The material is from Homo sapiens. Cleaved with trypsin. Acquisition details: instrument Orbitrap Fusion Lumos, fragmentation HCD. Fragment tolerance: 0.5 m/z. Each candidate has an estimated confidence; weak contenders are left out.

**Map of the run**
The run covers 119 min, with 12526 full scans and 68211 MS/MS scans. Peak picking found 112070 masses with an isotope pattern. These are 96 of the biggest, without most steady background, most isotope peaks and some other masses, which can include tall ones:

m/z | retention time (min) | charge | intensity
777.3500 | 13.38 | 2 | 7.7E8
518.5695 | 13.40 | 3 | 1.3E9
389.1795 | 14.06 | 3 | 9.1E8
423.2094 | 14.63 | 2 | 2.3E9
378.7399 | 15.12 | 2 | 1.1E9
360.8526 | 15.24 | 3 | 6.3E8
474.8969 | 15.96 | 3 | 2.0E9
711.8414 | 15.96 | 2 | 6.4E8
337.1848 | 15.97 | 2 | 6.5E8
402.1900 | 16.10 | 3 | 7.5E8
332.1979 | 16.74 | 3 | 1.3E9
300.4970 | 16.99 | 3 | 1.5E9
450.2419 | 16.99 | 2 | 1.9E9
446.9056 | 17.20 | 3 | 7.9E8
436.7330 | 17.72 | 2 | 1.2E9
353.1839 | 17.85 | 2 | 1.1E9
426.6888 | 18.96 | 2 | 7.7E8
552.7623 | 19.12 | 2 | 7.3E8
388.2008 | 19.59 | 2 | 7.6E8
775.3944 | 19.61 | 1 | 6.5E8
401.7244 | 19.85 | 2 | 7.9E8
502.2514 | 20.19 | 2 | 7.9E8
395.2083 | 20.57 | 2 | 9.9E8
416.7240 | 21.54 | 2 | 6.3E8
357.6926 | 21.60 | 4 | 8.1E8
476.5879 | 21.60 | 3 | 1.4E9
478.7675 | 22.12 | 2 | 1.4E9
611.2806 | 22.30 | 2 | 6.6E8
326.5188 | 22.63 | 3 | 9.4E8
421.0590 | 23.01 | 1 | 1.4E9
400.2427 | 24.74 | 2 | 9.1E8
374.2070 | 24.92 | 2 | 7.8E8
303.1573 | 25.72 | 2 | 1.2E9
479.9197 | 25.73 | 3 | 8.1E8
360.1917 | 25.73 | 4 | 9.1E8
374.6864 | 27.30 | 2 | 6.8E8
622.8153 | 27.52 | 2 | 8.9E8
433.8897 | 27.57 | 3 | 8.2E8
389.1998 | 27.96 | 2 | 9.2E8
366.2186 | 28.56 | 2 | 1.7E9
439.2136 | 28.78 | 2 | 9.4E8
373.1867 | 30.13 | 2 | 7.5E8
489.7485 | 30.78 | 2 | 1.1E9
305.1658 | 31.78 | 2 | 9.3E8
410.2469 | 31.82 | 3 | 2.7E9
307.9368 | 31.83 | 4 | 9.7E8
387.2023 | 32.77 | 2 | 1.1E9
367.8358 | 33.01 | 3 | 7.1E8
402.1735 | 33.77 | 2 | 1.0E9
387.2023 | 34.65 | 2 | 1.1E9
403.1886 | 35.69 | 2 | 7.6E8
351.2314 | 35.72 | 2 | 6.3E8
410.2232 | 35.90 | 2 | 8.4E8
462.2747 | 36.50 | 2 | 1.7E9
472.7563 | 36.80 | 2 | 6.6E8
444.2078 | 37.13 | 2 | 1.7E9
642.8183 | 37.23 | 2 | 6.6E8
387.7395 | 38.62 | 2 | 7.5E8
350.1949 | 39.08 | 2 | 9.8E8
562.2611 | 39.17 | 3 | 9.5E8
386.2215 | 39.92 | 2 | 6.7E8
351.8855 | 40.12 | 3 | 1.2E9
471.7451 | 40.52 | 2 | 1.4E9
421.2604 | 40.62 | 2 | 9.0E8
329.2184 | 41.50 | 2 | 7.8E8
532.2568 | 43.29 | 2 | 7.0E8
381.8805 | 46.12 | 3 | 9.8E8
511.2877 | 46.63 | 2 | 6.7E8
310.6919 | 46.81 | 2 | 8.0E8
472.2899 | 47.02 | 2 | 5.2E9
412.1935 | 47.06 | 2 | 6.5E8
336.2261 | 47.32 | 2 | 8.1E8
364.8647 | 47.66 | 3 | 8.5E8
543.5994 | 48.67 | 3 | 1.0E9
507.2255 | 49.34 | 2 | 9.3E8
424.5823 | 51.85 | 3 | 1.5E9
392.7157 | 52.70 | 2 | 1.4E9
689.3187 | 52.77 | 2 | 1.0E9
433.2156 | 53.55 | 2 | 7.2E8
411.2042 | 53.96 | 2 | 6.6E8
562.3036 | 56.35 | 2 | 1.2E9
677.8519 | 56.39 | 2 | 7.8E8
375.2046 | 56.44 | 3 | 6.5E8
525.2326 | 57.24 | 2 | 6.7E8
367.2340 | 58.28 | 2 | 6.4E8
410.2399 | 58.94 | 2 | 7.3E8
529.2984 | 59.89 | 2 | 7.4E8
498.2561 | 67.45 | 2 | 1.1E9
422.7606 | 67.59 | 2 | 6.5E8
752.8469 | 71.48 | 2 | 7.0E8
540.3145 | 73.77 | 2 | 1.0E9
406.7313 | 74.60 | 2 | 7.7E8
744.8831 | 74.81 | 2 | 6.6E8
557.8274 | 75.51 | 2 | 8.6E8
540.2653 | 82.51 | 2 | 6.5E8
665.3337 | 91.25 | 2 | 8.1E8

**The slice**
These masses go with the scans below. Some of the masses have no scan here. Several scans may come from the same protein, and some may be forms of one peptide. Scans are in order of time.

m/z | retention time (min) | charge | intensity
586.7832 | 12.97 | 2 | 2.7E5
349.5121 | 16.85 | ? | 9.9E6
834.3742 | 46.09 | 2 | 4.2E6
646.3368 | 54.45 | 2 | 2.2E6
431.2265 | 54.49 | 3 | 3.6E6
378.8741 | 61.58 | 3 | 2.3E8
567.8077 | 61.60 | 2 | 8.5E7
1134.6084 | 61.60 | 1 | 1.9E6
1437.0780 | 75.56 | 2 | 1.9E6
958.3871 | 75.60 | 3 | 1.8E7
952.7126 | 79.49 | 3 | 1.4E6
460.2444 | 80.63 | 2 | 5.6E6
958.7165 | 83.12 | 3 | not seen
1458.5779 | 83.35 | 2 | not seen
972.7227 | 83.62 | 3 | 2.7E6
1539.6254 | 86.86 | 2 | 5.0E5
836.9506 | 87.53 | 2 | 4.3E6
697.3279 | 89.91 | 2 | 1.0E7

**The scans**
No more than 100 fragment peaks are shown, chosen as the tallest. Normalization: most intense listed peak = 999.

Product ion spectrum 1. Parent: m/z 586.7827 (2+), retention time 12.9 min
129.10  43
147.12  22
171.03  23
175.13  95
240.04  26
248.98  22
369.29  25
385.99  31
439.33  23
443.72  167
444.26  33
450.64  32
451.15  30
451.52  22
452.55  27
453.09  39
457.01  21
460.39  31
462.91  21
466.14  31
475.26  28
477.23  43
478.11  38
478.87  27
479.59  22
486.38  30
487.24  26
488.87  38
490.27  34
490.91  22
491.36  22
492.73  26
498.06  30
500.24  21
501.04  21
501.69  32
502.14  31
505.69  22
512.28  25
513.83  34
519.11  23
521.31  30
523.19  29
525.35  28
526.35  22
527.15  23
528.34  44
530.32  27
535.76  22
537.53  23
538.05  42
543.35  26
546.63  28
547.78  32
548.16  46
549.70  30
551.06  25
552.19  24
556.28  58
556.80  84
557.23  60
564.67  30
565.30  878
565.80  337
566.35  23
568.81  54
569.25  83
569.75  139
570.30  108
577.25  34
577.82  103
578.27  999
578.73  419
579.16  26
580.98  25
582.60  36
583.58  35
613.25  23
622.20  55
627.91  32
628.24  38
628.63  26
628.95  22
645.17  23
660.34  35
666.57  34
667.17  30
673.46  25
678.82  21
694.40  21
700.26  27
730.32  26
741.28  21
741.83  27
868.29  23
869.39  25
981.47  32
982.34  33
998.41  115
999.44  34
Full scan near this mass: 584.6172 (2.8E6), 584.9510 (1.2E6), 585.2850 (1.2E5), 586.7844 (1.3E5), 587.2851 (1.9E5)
Top hit: not identified

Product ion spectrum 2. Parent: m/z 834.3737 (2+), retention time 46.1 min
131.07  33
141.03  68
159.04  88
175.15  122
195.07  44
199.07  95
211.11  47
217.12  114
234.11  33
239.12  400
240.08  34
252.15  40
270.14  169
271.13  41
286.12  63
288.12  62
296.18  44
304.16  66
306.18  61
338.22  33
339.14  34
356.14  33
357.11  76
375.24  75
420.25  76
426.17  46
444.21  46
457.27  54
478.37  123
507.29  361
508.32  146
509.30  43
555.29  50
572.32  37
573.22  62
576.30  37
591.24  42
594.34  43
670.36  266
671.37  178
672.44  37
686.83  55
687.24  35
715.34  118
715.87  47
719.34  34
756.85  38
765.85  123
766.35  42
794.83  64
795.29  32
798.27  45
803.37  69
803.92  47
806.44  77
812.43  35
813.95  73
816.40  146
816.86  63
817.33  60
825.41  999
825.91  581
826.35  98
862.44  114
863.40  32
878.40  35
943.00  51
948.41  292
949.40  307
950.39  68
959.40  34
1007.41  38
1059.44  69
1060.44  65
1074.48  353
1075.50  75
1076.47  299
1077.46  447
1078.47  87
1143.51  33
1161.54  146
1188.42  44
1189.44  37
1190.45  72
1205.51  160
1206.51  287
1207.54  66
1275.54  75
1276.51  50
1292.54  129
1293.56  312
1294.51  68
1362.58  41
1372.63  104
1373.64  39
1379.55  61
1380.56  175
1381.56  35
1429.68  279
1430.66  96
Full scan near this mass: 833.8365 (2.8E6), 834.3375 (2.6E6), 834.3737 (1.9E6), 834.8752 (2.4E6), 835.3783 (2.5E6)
Top hit: HTGPNSPDTAN[Ammonia-loss]DGFVR [medium]
Interpreted peaks: 175.15 (y1 +R), 478.37 (y4 +GFV), 862.44 (y8), 1074.48 (y10 +PD), 1161.54 (y11 +S), 1275.54 (y12 +N), 1372.63 (y13 +P), 686.83 (y13++), 1429.68 (y14 +G), 715.34 (y14++), 765.85 (y15++ +T), 239.12 (b2 +HT), 296.18 (b3 +G), 507.29 (b5 +PN), 594.34 (b6 +S), 806.44 (b8 +PD), 1075.50 (b11 +TAN[Ammonia-loss]), 1190.45 (b12 +D), 959.40 (y9-H2O), 1143.51 (y11-H2O), 375.24 (b4-H2O), 211.11 (a2), 825.41 (prec-H2O++), 508.32 (b5 isotope), 863.40 (y8 isotope), 1276.51 (y12 isotope), 1373.64 (y13 isotope), 1430.66 (y14 isotope)

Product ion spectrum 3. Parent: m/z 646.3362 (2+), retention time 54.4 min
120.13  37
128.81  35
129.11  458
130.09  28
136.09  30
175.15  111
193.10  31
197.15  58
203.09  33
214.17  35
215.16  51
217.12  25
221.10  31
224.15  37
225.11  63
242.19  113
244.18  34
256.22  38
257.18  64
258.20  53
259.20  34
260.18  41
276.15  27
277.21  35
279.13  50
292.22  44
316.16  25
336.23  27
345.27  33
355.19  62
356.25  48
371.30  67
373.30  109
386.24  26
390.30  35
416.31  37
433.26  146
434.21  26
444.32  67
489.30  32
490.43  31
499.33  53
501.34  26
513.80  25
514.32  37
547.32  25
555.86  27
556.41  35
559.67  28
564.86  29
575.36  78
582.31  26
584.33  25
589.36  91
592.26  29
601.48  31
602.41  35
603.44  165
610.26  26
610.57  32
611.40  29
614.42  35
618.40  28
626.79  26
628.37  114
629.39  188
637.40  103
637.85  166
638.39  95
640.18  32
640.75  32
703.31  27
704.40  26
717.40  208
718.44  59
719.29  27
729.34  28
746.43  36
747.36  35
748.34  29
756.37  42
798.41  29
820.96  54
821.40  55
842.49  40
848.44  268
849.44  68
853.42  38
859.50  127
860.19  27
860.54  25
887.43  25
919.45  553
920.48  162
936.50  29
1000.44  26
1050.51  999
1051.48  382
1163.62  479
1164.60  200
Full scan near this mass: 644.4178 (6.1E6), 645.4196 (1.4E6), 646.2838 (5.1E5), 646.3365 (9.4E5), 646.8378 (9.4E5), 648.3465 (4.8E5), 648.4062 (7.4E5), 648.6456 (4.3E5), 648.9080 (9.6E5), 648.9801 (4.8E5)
Top hit: KLMAMQRPGPY [high]
Interpreted peaks: 279.13 (y2 +PY), 336.23 (y3 +G), 433.26 (y4 +P), 589.36 (y5 +R), 717.40 (y6 +Q), 848.44 (y7 +M), 919.45 (y8 +A), 1050.51 (y9 +M), 1163.62 (y10 +L), 242.19 (b2 +KL), 373.30 (b3 +M), 444.32 (b4 +A), 575.36 (b5 +M), 703.31 (b6 +Q), 859.50 (b7 +R), 224.15 (b2-H2O), 225.11 (b2-NH3), 355.19 (b3-H2O), 842.49 (b7-NH3), 214.17 (a2), 345.27 (a3), 637.40 (prec-H2O++), 136.09 (Y immonium), 434.21 (y4 isotope), 718.44 (y6 isotope), 849.44 (y7 isotope), 920.48 (y8 isotope), 1051.48 (y9 isotope), 1164.60 (y10 isotope)

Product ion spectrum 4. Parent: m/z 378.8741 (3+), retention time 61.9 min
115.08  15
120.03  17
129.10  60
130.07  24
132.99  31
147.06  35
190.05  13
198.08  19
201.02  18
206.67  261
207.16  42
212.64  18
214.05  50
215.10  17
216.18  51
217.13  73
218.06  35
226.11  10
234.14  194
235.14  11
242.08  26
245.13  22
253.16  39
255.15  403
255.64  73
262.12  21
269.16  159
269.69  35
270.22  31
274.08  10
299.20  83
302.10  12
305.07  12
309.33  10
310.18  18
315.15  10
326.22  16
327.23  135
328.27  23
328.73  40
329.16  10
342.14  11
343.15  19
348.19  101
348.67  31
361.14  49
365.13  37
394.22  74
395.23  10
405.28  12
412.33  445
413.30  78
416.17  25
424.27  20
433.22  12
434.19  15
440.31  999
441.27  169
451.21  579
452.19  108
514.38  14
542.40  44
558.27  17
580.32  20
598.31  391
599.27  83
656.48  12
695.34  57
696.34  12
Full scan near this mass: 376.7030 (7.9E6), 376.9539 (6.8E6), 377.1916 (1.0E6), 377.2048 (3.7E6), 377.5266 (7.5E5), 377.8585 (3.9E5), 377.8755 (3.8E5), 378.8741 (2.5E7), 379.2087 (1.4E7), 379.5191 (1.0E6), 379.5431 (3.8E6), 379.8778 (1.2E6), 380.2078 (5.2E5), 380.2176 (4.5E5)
Top hit: LRGLPFGC[Carbamidomethyl]SK [high]
Interpreted peaks: 147.06 (y1 +K), 234.14 (y2 +S), 394.22 (y3 +C[Carbamidomethyl]), 451.21 (y4 +G), 598.31 (y5 +F), 695.34 (y6 +P), 348.19 (y6++), 327.23 (b3 +LRG), 440.31 (b4 +L), 269.16 (b5++ +P), 129.10 (y1-H2O), 216.18 (y2-H2O), 580.32 (y5-H2O), 253.16 (b2-NH3), 299.20 (a3), 412.33 (a4), 395.23 (y3 isotope), 441.27 (b4 isotope), 452.19 (y4 isotope), 599.27 (y5 isotope), 696.34 (y6 isotope)

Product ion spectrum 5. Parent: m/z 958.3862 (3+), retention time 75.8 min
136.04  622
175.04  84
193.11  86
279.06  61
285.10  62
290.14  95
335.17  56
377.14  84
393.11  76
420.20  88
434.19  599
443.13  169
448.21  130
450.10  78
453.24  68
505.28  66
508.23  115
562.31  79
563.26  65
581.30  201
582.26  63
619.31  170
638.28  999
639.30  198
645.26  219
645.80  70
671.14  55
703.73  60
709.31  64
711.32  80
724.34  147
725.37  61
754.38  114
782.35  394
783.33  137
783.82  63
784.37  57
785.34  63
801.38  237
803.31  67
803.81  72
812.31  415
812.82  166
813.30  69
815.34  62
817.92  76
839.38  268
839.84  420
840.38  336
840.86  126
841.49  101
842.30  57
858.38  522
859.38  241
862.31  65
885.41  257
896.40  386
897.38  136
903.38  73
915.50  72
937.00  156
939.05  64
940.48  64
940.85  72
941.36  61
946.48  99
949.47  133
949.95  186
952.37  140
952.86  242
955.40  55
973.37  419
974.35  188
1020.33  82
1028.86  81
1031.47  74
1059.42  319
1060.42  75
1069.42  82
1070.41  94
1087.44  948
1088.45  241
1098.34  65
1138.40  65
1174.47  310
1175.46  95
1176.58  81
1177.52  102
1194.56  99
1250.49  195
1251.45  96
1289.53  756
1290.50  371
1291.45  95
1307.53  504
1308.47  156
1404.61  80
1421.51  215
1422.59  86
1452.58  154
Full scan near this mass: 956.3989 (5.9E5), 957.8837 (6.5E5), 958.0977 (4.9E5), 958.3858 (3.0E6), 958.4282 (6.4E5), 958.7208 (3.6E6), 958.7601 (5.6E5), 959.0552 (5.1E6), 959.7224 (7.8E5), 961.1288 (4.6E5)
Top hit: RGAYGGGYGGYDDYNGYNDGYGFGSDR [high]
Interpreted peaks: 175.04 (y1 +R), 290.14 (y2 +D), 377.14 (y3 +S), 434.19 (y4 +G), 581.30 (y5 +F), 638.28 (y6 +G), 801.38 (y7 +Y), 858.38 (y8 +G), 973.37 (y9 +D), 1087.44 (y10 +N), 1250.49 (y11 +Y), 1307.53 (y12 +G), 1421.51 (y13 +N), 711.32 (y13++), 285.10 (b3 +RGA), 448.21 (b4 +Y), 505.28 (b5 +G), 562.31 (b6 +G), 619.31 (b7 +G), 782.35 (b8 +Y), 839.38 (b9 +G), 896.40 (b10 +G), 1059.42 (b11 +Y), 1174.47 (b12 +D), 1289.53 (b13 +D), 645.26 (b13++), 1452.58 (b14 +Y), 812.31 (b16++ +NG), 840.38 (y8-H2O), 955.40 (y9-H2O), 1069.42 (y10-H2O), 1070.41 (y10-NH3), 1404.61 (y13-NH3), 803.31 (b16-H2O++), 754.38 (a8), 1031.47 (a11), 420.20 (b9++ or a4), 952.37 (prec-H2O+++), 136.04 (Y immonium), 582.26 (y5 isotope), 639.30 (y6 isotope), 859.38 (y8 isotope), 897.38 (b10 isotope), 974.35 (y9 isotope), 1060.42 (b11 isotope), 1088.45 (y10 isotope), 1175.46 (b12 isotope), 1251.45 (y11 isotope), 1290.50 (b13 isotope), 1308.47 (y12 isotope), 1422.59 (y13 isotope)

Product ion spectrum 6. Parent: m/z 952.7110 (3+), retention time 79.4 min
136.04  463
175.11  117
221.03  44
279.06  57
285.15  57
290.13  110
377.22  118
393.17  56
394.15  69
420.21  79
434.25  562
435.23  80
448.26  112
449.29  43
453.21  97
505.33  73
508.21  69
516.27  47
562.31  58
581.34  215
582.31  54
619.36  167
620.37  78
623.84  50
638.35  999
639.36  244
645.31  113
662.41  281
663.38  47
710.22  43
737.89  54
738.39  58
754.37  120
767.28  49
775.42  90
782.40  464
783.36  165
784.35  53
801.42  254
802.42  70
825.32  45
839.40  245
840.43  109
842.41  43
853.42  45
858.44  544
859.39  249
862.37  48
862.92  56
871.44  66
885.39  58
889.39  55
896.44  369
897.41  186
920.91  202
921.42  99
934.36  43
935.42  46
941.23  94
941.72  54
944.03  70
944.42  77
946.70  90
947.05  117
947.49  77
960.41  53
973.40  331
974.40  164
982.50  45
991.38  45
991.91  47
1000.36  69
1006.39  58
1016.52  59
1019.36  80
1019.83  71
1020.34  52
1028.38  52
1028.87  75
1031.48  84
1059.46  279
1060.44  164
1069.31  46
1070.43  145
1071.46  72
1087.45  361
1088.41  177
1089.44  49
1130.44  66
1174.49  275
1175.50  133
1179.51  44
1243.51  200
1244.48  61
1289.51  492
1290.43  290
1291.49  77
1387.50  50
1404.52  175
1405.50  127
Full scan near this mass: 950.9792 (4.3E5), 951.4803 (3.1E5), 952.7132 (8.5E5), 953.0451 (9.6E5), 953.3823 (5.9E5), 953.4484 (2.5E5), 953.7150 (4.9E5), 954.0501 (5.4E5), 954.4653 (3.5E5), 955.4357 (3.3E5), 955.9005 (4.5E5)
Compared with scan 5, the neutral mass is about 17.03 Da lighter. The peaks in common include scan 5's y3, y4, y5, y6, y7, y8, y9 and y10. Shifted by that mass: that scan's y13 to 1404.52.
Top hit: RGAYGGGYGGYDDYN[Ammonia-loss]GYNDGYGFGSDR [medium]
Interpreted peaks: 175.11 (y1 +R), 290.13 (y2 +D), 377.22 (y3 +S), 434.25 (y4 +G), 581.34 (y5 +F), 638.35 (y6 +G), 801.42 (y7 +Y), 858.44 (y8 +G), 973.40 (y9 +D), 1087.45 (y10 +N), 1404.52 (y13 +N[Ammonia-loss]GY), 285.15 (b3 +RGA), 448.26 (b4 +Y), 505.33 (b5 +G), 562.31 (b6 +G), 619.36 (b7 +G), 782.40 (b8 +Y), 839.40 (b9 +G), 896.44 (b10 +G), 1059.46 (b11 +Y), 1174.49 (b12 +D), 1289.51 (b13 +D), 645.31 (b13++), 885.39 (b17++), 1070.43 (y10-NH3), 754.37 (a8), 1031.48 (a11), 775.42 (b15++ or y14-H2O++), 947.05 (prec-H2O+++), 136.04 (Y immonium), 435.23 (y4 isotope), 449.29 (b4 isotope), 582.31 (y5 isotope), 639.36 (y6 isotope), 802.42 (y7 isotope), 859.39 (y8 isotope), 897.41 (b10 isotope), 974.40 (y9 isotope), 1060.44 (b11 isotope), 1071.46 (y10-NH3 isotope), 1088.41 (y10 isotope), 1175.50 (b12 isotope), 1290.43 (b13 isotope), 1405.50 (y13 isotope)

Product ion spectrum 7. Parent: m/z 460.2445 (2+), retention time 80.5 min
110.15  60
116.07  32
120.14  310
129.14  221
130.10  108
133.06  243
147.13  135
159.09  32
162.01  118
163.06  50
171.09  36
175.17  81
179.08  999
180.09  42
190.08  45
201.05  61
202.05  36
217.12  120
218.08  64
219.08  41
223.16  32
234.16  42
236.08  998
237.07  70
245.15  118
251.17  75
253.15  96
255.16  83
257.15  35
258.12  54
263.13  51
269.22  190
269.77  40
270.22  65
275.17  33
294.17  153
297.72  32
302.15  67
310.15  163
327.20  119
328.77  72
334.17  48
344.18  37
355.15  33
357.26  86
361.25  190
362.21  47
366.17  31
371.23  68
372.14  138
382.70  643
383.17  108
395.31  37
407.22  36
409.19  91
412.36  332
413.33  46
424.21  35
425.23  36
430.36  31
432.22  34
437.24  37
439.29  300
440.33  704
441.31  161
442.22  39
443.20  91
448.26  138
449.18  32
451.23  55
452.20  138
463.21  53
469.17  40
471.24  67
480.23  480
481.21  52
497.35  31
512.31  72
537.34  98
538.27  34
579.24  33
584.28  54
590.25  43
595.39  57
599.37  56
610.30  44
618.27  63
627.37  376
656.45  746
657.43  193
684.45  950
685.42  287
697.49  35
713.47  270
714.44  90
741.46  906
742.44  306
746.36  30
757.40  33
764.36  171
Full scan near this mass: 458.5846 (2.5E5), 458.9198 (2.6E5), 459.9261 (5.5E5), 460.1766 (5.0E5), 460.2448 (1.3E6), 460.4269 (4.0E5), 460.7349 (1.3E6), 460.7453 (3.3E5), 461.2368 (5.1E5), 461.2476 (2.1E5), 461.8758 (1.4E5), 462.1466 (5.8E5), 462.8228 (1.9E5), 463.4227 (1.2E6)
Relative to scan 4, the neutral mass is about 215.13 Da lighter. Recurring here: that scan's b3, b4 and b5++. Moved by the same mass: scan 4's y3 to 179.08 (y1 here), y4 to 236.08 (y2 here), y5 to 383.17 (y3 here), y6 to 480.23 (y4 here).
Top hit: LRGLPFGC[Carbamidomethyl] [high]
Interpreted peaks: 179.08 (y1 +C[Carbamidomethyl]), 236.08 (y2 +G), 383.17 (y3 +F), 480.23 (y4 +P), 327.20 (b3 +LRG), 440.33 (b4 +L), 537.34 (b5 +P), 269.22 (b5++), 684.45 (b6 +F), 741.46 (b7 +G), 253.15 (b2-NH3), 310.15 (b3-NH3), 713.47 (a7), 120.14 (F immonium), 441.31 (b4 isotope), 481.21 (y4 isotope), 538.27 (b5 isotope), 685.42 (b6 isotope), 742.44 (b7 isotope)

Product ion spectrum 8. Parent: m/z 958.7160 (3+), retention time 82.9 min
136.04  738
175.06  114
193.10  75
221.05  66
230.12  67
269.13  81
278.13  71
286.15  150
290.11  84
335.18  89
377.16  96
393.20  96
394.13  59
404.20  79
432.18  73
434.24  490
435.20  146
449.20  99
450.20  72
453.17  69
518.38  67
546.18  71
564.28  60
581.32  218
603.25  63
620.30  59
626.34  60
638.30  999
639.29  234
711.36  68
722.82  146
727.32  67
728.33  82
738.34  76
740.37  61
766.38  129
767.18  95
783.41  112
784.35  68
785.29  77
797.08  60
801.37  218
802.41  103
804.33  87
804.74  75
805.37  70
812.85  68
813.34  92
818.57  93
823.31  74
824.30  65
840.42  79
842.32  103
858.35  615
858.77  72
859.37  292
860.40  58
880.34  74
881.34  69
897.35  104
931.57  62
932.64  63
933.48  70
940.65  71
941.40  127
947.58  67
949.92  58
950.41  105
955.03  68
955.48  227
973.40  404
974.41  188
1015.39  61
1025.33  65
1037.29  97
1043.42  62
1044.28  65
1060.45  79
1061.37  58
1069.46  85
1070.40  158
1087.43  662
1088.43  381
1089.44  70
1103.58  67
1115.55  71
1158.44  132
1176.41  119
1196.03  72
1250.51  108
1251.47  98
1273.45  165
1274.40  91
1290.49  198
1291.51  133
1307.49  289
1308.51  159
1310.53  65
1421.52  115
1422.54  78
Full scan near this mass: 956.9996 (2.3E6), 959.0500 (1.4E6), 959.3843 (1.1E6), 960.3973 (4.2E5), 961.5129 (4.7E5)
Relative to scan 5, this peptide measures about 0.99 Da heavier. The peaks in common include scan 5's y7, y8, y9, y10, y11, y12, y13 and y13++.
Top hit: R[Deamidated]GAYGGGYGGYDDYNGYNDGYGFGSDR [fairly high]
Interpreted peaks: 175.06 (y1 +R), 290.11 (y2 +D), 377.16 (y3 +S), 434.24 (y4 +G), 581.32 (y5 +F), 638.30 (y6 +G), 801.37 (y7 +Y), 858.35 (y8 +G), 973.40 (y9 +D), 1087.43 (y10 +N), 1250.51 (y11 +Y), 1307.49 (y12 +G), 1421.52 (y13 +N), 711.36 (y13++), 286.15 (b3 +R[Deamidated]GA), 449.20 (b4 +Y), 783.41 (b8), 897.35 (b10 +GG), 1060.45 (b11 +Y), 1290.49 (b13 +DD), 727.32 (b14++ +Y), 812.85 (b16++ +NG), 564.28 (y5-NH3), 955.48 (y9-H2O), 1069.46 (y10-H2O), 1070.40 (y10-NH3), 269.13 (b3-NH3), 432.18 (b4-NH3), 546.18 (b6-NH3), 603.25 (b7-NH3), 766.38 (b8-NH3), 823.31 (b9-NH3), 880.34 (b10-NH3), 1043.42 (b11-NH3), 1158.44 (b12-NH3), 1273.45 (b13-NH3), 1037.29 (b20++ or y19-H2O++), 1176.41 (y22-NH3++ or y22-H2O++), 136.04 (Y immonium), 435.20 (y4 isotope), 639.29 (y6 isotope), 784.35 (b8 isotope), 802.41 (y7 isotope), 974.41 (y9 isotope), 1061.37 (b11 isotope), 1088.43 (y10 isotope), 1251.47 (y11 isotope), 1274.40 (b13-NH3 isotope), 1291.51 (b13 isotope), 1308.51 (y12 isotope), 1422.54 (y13 isotope)

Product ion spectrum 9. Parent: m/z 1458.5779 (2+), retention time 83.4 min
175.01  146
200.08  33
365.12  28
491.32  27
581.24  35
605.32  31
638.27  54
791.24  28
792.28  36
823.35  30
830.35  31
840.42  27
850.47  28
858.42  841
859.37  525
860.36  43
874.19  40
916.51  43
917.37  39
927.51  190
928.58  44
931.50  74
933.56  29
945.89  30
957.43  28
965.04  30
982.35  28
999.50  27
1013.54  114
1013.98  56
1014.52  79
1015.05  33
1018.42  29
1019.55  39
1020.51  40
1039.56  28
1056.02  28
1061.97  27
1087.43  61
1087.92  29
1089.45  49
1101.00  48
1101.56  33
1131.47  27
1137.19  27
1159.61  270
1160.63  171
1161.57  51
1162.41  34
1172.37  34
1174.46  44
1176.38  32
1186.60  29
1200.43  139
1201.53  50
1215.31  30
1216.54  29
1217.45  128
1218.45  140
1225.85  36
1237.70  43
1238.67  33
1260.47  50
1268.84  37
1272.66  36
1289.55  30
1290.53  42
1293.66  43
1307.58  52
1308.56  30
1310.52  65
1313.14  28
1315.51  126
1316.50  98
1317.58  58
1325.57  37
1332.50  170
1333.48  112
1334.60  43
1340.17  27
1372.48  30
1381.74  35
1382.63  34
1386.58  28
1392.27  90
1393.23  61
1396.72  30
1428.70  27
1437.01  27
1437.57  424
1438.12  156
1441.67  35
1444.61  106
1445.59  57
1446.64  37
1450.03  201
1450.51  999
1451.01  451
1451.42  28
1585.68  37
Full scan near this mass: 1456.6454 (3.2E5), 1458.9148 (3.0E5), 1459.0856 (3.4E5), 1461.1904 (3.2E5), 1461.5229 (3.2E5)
Top hit: [Carbamyl]-RGAYGGGYGGYDDYNGYNDGYGFGSDR [very low]
Interpreted peaks: 175.01 (y1 +R), 581.24 (y5), 638.27 (y6 +G), 858.42 (y8 +GY), 1087.43 (y10 +ND), 1307.58 (y12 +GY), 200.08 (b1 +[Carbamyl]-R), 491.32 (b4 +GAY), 605.32 (b6 +GG), 1217.45 (b12), 1332.50 (b13 +D), 840.42 (y8-H2O), 1289.55 (y12-H2O), 1290.53 (y12-NH3), 1200.43 (b12-NH3), 1315.51 (b13-NH3), 1159.61 (b22-H2O++), 1450.51 (prec-NH3++), 859.37 (y8 isotope), 1201.53 (b12-NH3 isotope), 1308.56 (y12 isotope), 1316.50 (b13-NH3 isotope), 1333.48 (b13 isotope)

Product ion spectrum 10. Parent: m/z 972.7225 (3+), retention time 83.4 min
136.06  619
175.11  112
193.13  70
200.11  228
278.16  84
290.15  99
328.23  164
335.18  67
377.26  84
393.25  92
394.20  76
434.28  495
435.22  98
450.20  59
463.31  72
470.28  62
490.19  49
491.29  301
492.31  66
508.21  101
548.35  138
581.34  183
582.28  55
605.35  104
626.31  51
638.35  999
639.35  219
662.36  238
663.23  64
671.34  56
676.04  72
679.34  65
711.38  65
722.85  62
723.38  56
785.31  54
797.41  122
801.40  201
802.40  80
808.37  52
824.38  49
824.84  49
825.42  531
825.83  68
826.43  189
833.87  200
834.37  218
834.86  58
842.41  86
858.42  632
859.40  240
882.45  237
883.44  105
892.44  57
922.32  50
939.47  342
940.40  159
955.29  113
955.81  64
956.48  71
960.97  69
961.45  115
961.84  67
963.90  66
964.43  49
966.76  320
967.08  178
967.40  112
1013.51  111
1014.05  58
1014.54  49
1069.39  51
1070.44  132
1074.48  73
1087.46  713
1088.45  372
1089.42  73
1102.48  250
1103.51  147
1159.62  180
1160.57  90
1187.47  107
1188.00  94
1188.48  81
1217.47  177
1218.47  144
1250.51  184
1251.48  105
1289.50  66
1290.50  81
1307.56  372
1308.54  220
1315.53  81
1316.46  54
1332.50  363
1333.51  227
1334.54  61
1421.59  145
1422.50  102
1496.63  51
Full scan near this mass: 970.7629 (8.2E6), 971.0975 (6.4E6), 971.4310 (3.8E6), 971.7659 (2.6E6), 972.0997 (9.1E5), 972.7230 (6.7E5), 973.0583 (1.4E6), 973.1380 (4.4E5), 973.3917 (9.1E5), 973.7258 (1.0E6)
Relative to scan 5, this peptide measures about 43.01 Da heavier. Recurring here: that scan's y6, y7, y8, y10, y11, y12, y13 and y13++. Moved by the same mass: scan 5's b3 to 328.23, b4 to 491.29, b5 to 548.35, b6 to 605.35, b7 to 662.36.
Top hit: [Carbamyl]-RGAYGGGYGGYDDYNGYNDGYGFGSDR [medium]
Interpreted peaks: 175.11 (y1 +R), 290.15 (y2 +D), 377.26 (y3 +S), 434.28 (y4 +G), 581.34 (y5 +F), 638.35 (y6 +G), 801.40 (y7 +Y), 858.42 (y8 +G), 1087.46 (y10 +ND), 1250.51 (y11 +Y), 1307.56 (y12 +G), 1421.59 (y13 +N), 711.38 (y13++), 200.11 (b1 +[Carbamyl]-R), 328.23 (b3 +GA), 491.29 (b4 +Y), 548.35 (b5 +G), 605.35 (b6 +G), 662.36 (b7 +G), 825.42 (b8 +Y), 882.45 (b9 +G), 939.47 (b10 +G), 470.28 (b10++), 1102.48 (b11 +Y), 1217.47 (b12 +D), 1332.50 (b13 +D), 833.87 (b16++ +YNG), 1069.39 (y10-H2O), 1070.44 (y10-NH3), 1289.50 (y12-H2O), 1290.50 (y12-NH3), 808.37 (b8-NH3), 1315.53 (b13-NH3), 824.84 (b16-H2O++), 1159.62 (b22-H2O++), 463.31 (a4), 797.41 (a8), 1074.48 (a11), 966.76 (prec-H2O+++), 136.06 (Y immonium), 435.22 (y4 isotope), 492.31 (b4 isotope), 582.28 (y5 isotope), 639.35 (y6 isotope), 663.23 (b7 isotope), 802.40 (y7 isotope), 859.40 (y8 isotope), 883.44 (b9 isotope), 940.40 (b10 isotope), 1088.45 (y10 isotope), 1103.51 (b11 isotope), 1218.47 (b12 isotope), 1251.48 (y11 isotope), 1308.54 (y12 isotope), 1316.46 (b13-NH3 isotope), 1333.51 (b13 isotope), 1422.50 (y13 isotope)

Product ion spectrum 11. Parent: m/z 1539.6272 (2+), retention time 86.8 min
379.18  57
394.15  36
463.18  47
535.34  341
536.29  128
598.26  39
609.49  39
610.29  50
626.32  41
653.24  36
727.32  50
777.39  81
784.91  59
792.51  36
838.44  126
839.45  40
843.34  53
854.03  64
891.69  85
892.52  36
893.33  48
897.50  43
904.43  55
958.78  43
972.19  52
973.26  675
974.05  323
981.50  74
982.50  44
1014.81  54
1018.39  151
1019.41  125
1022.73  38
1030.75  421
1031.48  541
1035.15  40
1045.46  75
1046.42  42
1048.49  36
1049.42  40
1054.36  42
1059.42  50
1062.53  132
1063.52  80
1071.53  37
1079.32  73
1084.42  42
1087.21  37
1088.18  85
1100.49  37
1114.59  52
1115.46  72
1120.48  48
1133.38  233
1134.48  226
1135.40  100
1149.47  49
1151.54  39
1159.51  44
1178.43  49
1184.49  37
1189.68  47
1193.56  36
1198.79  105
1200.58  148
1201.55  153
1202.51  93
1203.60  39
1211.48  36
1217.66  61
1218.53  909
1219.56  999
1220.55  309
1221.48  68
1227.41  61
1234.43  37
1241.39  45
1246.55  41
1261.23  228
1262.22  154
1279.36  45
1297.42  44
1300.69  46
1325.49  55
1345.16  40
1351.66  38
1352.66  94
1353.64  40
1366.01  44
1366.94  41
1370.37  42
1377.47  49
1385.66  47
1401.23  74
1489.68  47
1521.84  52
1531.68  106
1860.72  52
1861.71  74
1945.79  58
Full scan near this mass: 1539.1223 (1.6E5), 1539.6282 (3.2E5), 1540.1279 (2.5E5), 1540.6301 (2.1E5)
Top hit: GAYGGGYGGYDDYNGYNDGYGFGSDRFGR at M+1 [medium]; GAYGGGYGGYDDYN[Deamidated]GYNDGYGFGSDRFGR [very low]; GAYGGGYGGYDDYNGYN[Deamidated]DGYGFGSDRFGR [very low]
Either deamidation, or the instrument picked a heavier isotope.
Interpreted peaks, taking the likeliest candidate: 379.18 (y3 +FGR), 535.34 (y4 +R), 1218.53 (y11), 891.69 (y16++), 973.26 (y17++ +Y), 1030.75 (y18++ +D), 1088.18 (y19++ +D), 463.18 (b6), 626.32 (b7 +Y), 1018.39 (b11), 1133.38 (b12 +D), 777.39 (y7-NH3), 981.50 (y9-NH3), 1200.58 (y11-H2O), 1201.55 (y11-NH3), 1115.46 (b12-H2O), 598.26 (a7), 536.29 (y4 isotope), 982.50 (y9-NH3 isotope), 1019.41 (b11 isotope), 1202.51 (y11-NH3 isotope)

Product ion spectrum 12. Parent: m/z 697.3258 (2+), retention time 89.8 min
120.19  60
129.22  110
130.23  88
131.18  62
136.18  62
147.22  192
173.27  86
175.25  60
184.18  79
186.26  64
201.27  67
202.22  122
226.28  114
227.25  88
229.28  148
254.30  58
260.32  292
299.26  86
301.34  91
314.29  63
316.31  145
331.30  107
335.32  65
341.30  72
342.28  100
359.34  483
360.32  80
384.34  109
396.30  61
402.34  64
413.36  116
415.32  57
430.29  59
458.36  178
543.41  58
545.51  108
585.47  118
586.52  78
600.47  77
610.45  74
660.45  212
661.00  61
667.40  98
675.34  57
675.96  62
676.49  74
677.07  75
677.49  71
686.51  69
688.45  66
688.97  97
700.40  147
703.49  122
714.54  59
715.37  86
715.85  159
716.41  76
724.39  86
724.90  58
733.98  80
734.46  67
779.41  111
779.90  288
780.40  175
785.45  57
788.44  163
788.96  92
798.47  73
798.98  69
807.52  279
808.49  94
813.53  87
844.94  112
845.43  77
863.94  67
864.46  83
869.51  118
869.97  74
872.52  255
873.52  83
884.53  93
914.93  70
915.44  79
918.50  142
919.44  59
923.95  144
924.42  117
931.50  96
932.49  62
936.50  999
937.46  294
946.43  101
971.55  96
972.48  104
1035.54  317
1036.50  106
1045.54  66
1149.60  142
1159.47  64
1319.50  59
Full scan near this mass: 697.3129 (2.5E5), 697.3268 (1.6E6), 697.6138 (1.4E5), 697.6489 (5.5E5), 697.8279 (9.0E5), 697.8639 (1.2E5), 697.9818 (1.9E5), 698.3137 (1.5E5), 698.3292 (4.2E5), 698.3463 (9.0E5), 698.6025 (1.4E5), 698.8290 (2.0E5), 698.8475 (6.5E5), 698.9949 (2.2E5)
Top hit: [Carbamyl]-SNNVEM[Oxidation]DWVLK [medium]; [Carbamyl]-SNNVEMDW[Oxidation]VLK [very low]
Positional isomers that this scan does not fully resolve.
Interpreted peaks, taking the likeliest candidate: 147.22 (y1 +K), 260.32 (y2 +L), 545.51 (y4 +WV), 660.45 (y5 +D), 807.52 (y6 +M[Oxidation]), 936.50 (y7 +E), 1035.54 (y8 +V), 1149.60 (y9 +N), 458.36 (b4), 734.46 (b6 +EM[Oxidation]), 129.22 (y1-H2O), 918.50 (y7-H2O), 331.30 (a3), 430.29 (a4), 342.28 (b3-NH3 or y3-NH3), 359.34 (y3 or b3), 688.45 (prec-H2O++), 808.49 (y6 isotope), 937.46 (y7 isotope), 1036.50 (y8 isotope)

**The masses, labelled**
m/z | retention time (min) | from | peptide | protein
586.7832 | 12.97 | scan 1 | unknown | -
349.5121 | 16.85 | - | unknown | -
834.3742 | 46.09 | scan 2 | HTGPNSPDTAN[Ammonia-loss]DGFVR (uncertain) | HNRNPH1 (or a close relative), if the peptide is right
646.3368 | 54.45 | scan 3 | KLMAMQRPGPY | HNRNPH1 (or a close relative)
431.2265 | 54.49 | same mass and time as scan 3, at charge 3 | KLMAMQRPGPY | HNRNPH1 (or a close relative)
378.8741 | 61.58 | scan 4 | LRGLPFGC[Carbamidomethyl]SK | HNRNPH1 (or a close relative)
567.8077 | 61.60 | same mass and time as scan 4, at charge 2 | LRGLPFGC[Carbamidomethyl]SK | HNRNPH1 (or a close relative)
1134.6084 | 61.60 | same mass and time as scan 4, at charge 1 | LRGLPFGC[Carbamidomethyl]SK | HNRNPH1 (or a close relative)
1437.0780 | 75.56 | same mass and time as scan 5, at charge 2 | RGAYGGGYGGYDDYNGYNDGYGFGSDR | HNRNPH1
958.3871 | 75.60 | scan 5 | RGAYGGGYGGYDDYNGYNDGYGFGSDR | HNRNPH1
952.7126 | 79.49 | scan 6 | RGAYGGGYGGYDDYN[Ammonia-loss]GYNDGYGFGSDR (uncertain) | HNRNPH1, if the peptide is right
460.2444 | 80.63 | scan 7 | LRGLPFGC[Carbamidomethyl] | HNRNPH1 (or a close relative)
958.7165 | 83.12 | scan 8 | R[Deamidated]GAYGGGYGGYDDYNGYNDGYGFGSDR | HNRNPH1
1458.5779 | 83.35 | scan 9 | [Carbamyl]-RGAYGGGYGGYDDYNGYNDGYGFGSDR (only a guess) | HNRNPH1, if the peptide is right
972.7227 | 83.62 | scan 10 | [Carbamyl]-RGAYGGGYGGYDDYNGYNDGYGFGSDR (uncertain) | HNRNPH1, if the peptide is right
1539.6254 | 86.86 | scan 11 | GAYGGGYGGYDDYNGYNDGYGFGSDRFGR at M+1 (uncertain) | HNRNPH1
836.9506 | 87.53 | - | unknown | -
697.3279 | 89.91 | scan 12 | [Carbamyl]-SNNVEM[Oxidation]DWVLK (uncertain) | HNRNPH1, if the peptide is right

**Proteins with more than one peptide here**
- Scans 3, 4, 5, 7, 8 and 11: 5 peptides of Heterogeneous nuclear ribonucleoprotein H (HNRNPH1, P31943). These scans cover residues 115-124, 200-210 and 233-262 of its 449 residues. 3 of the peptides could also come from a close relative. Scans 2, 6, 9, 10 and 12 may belong here too.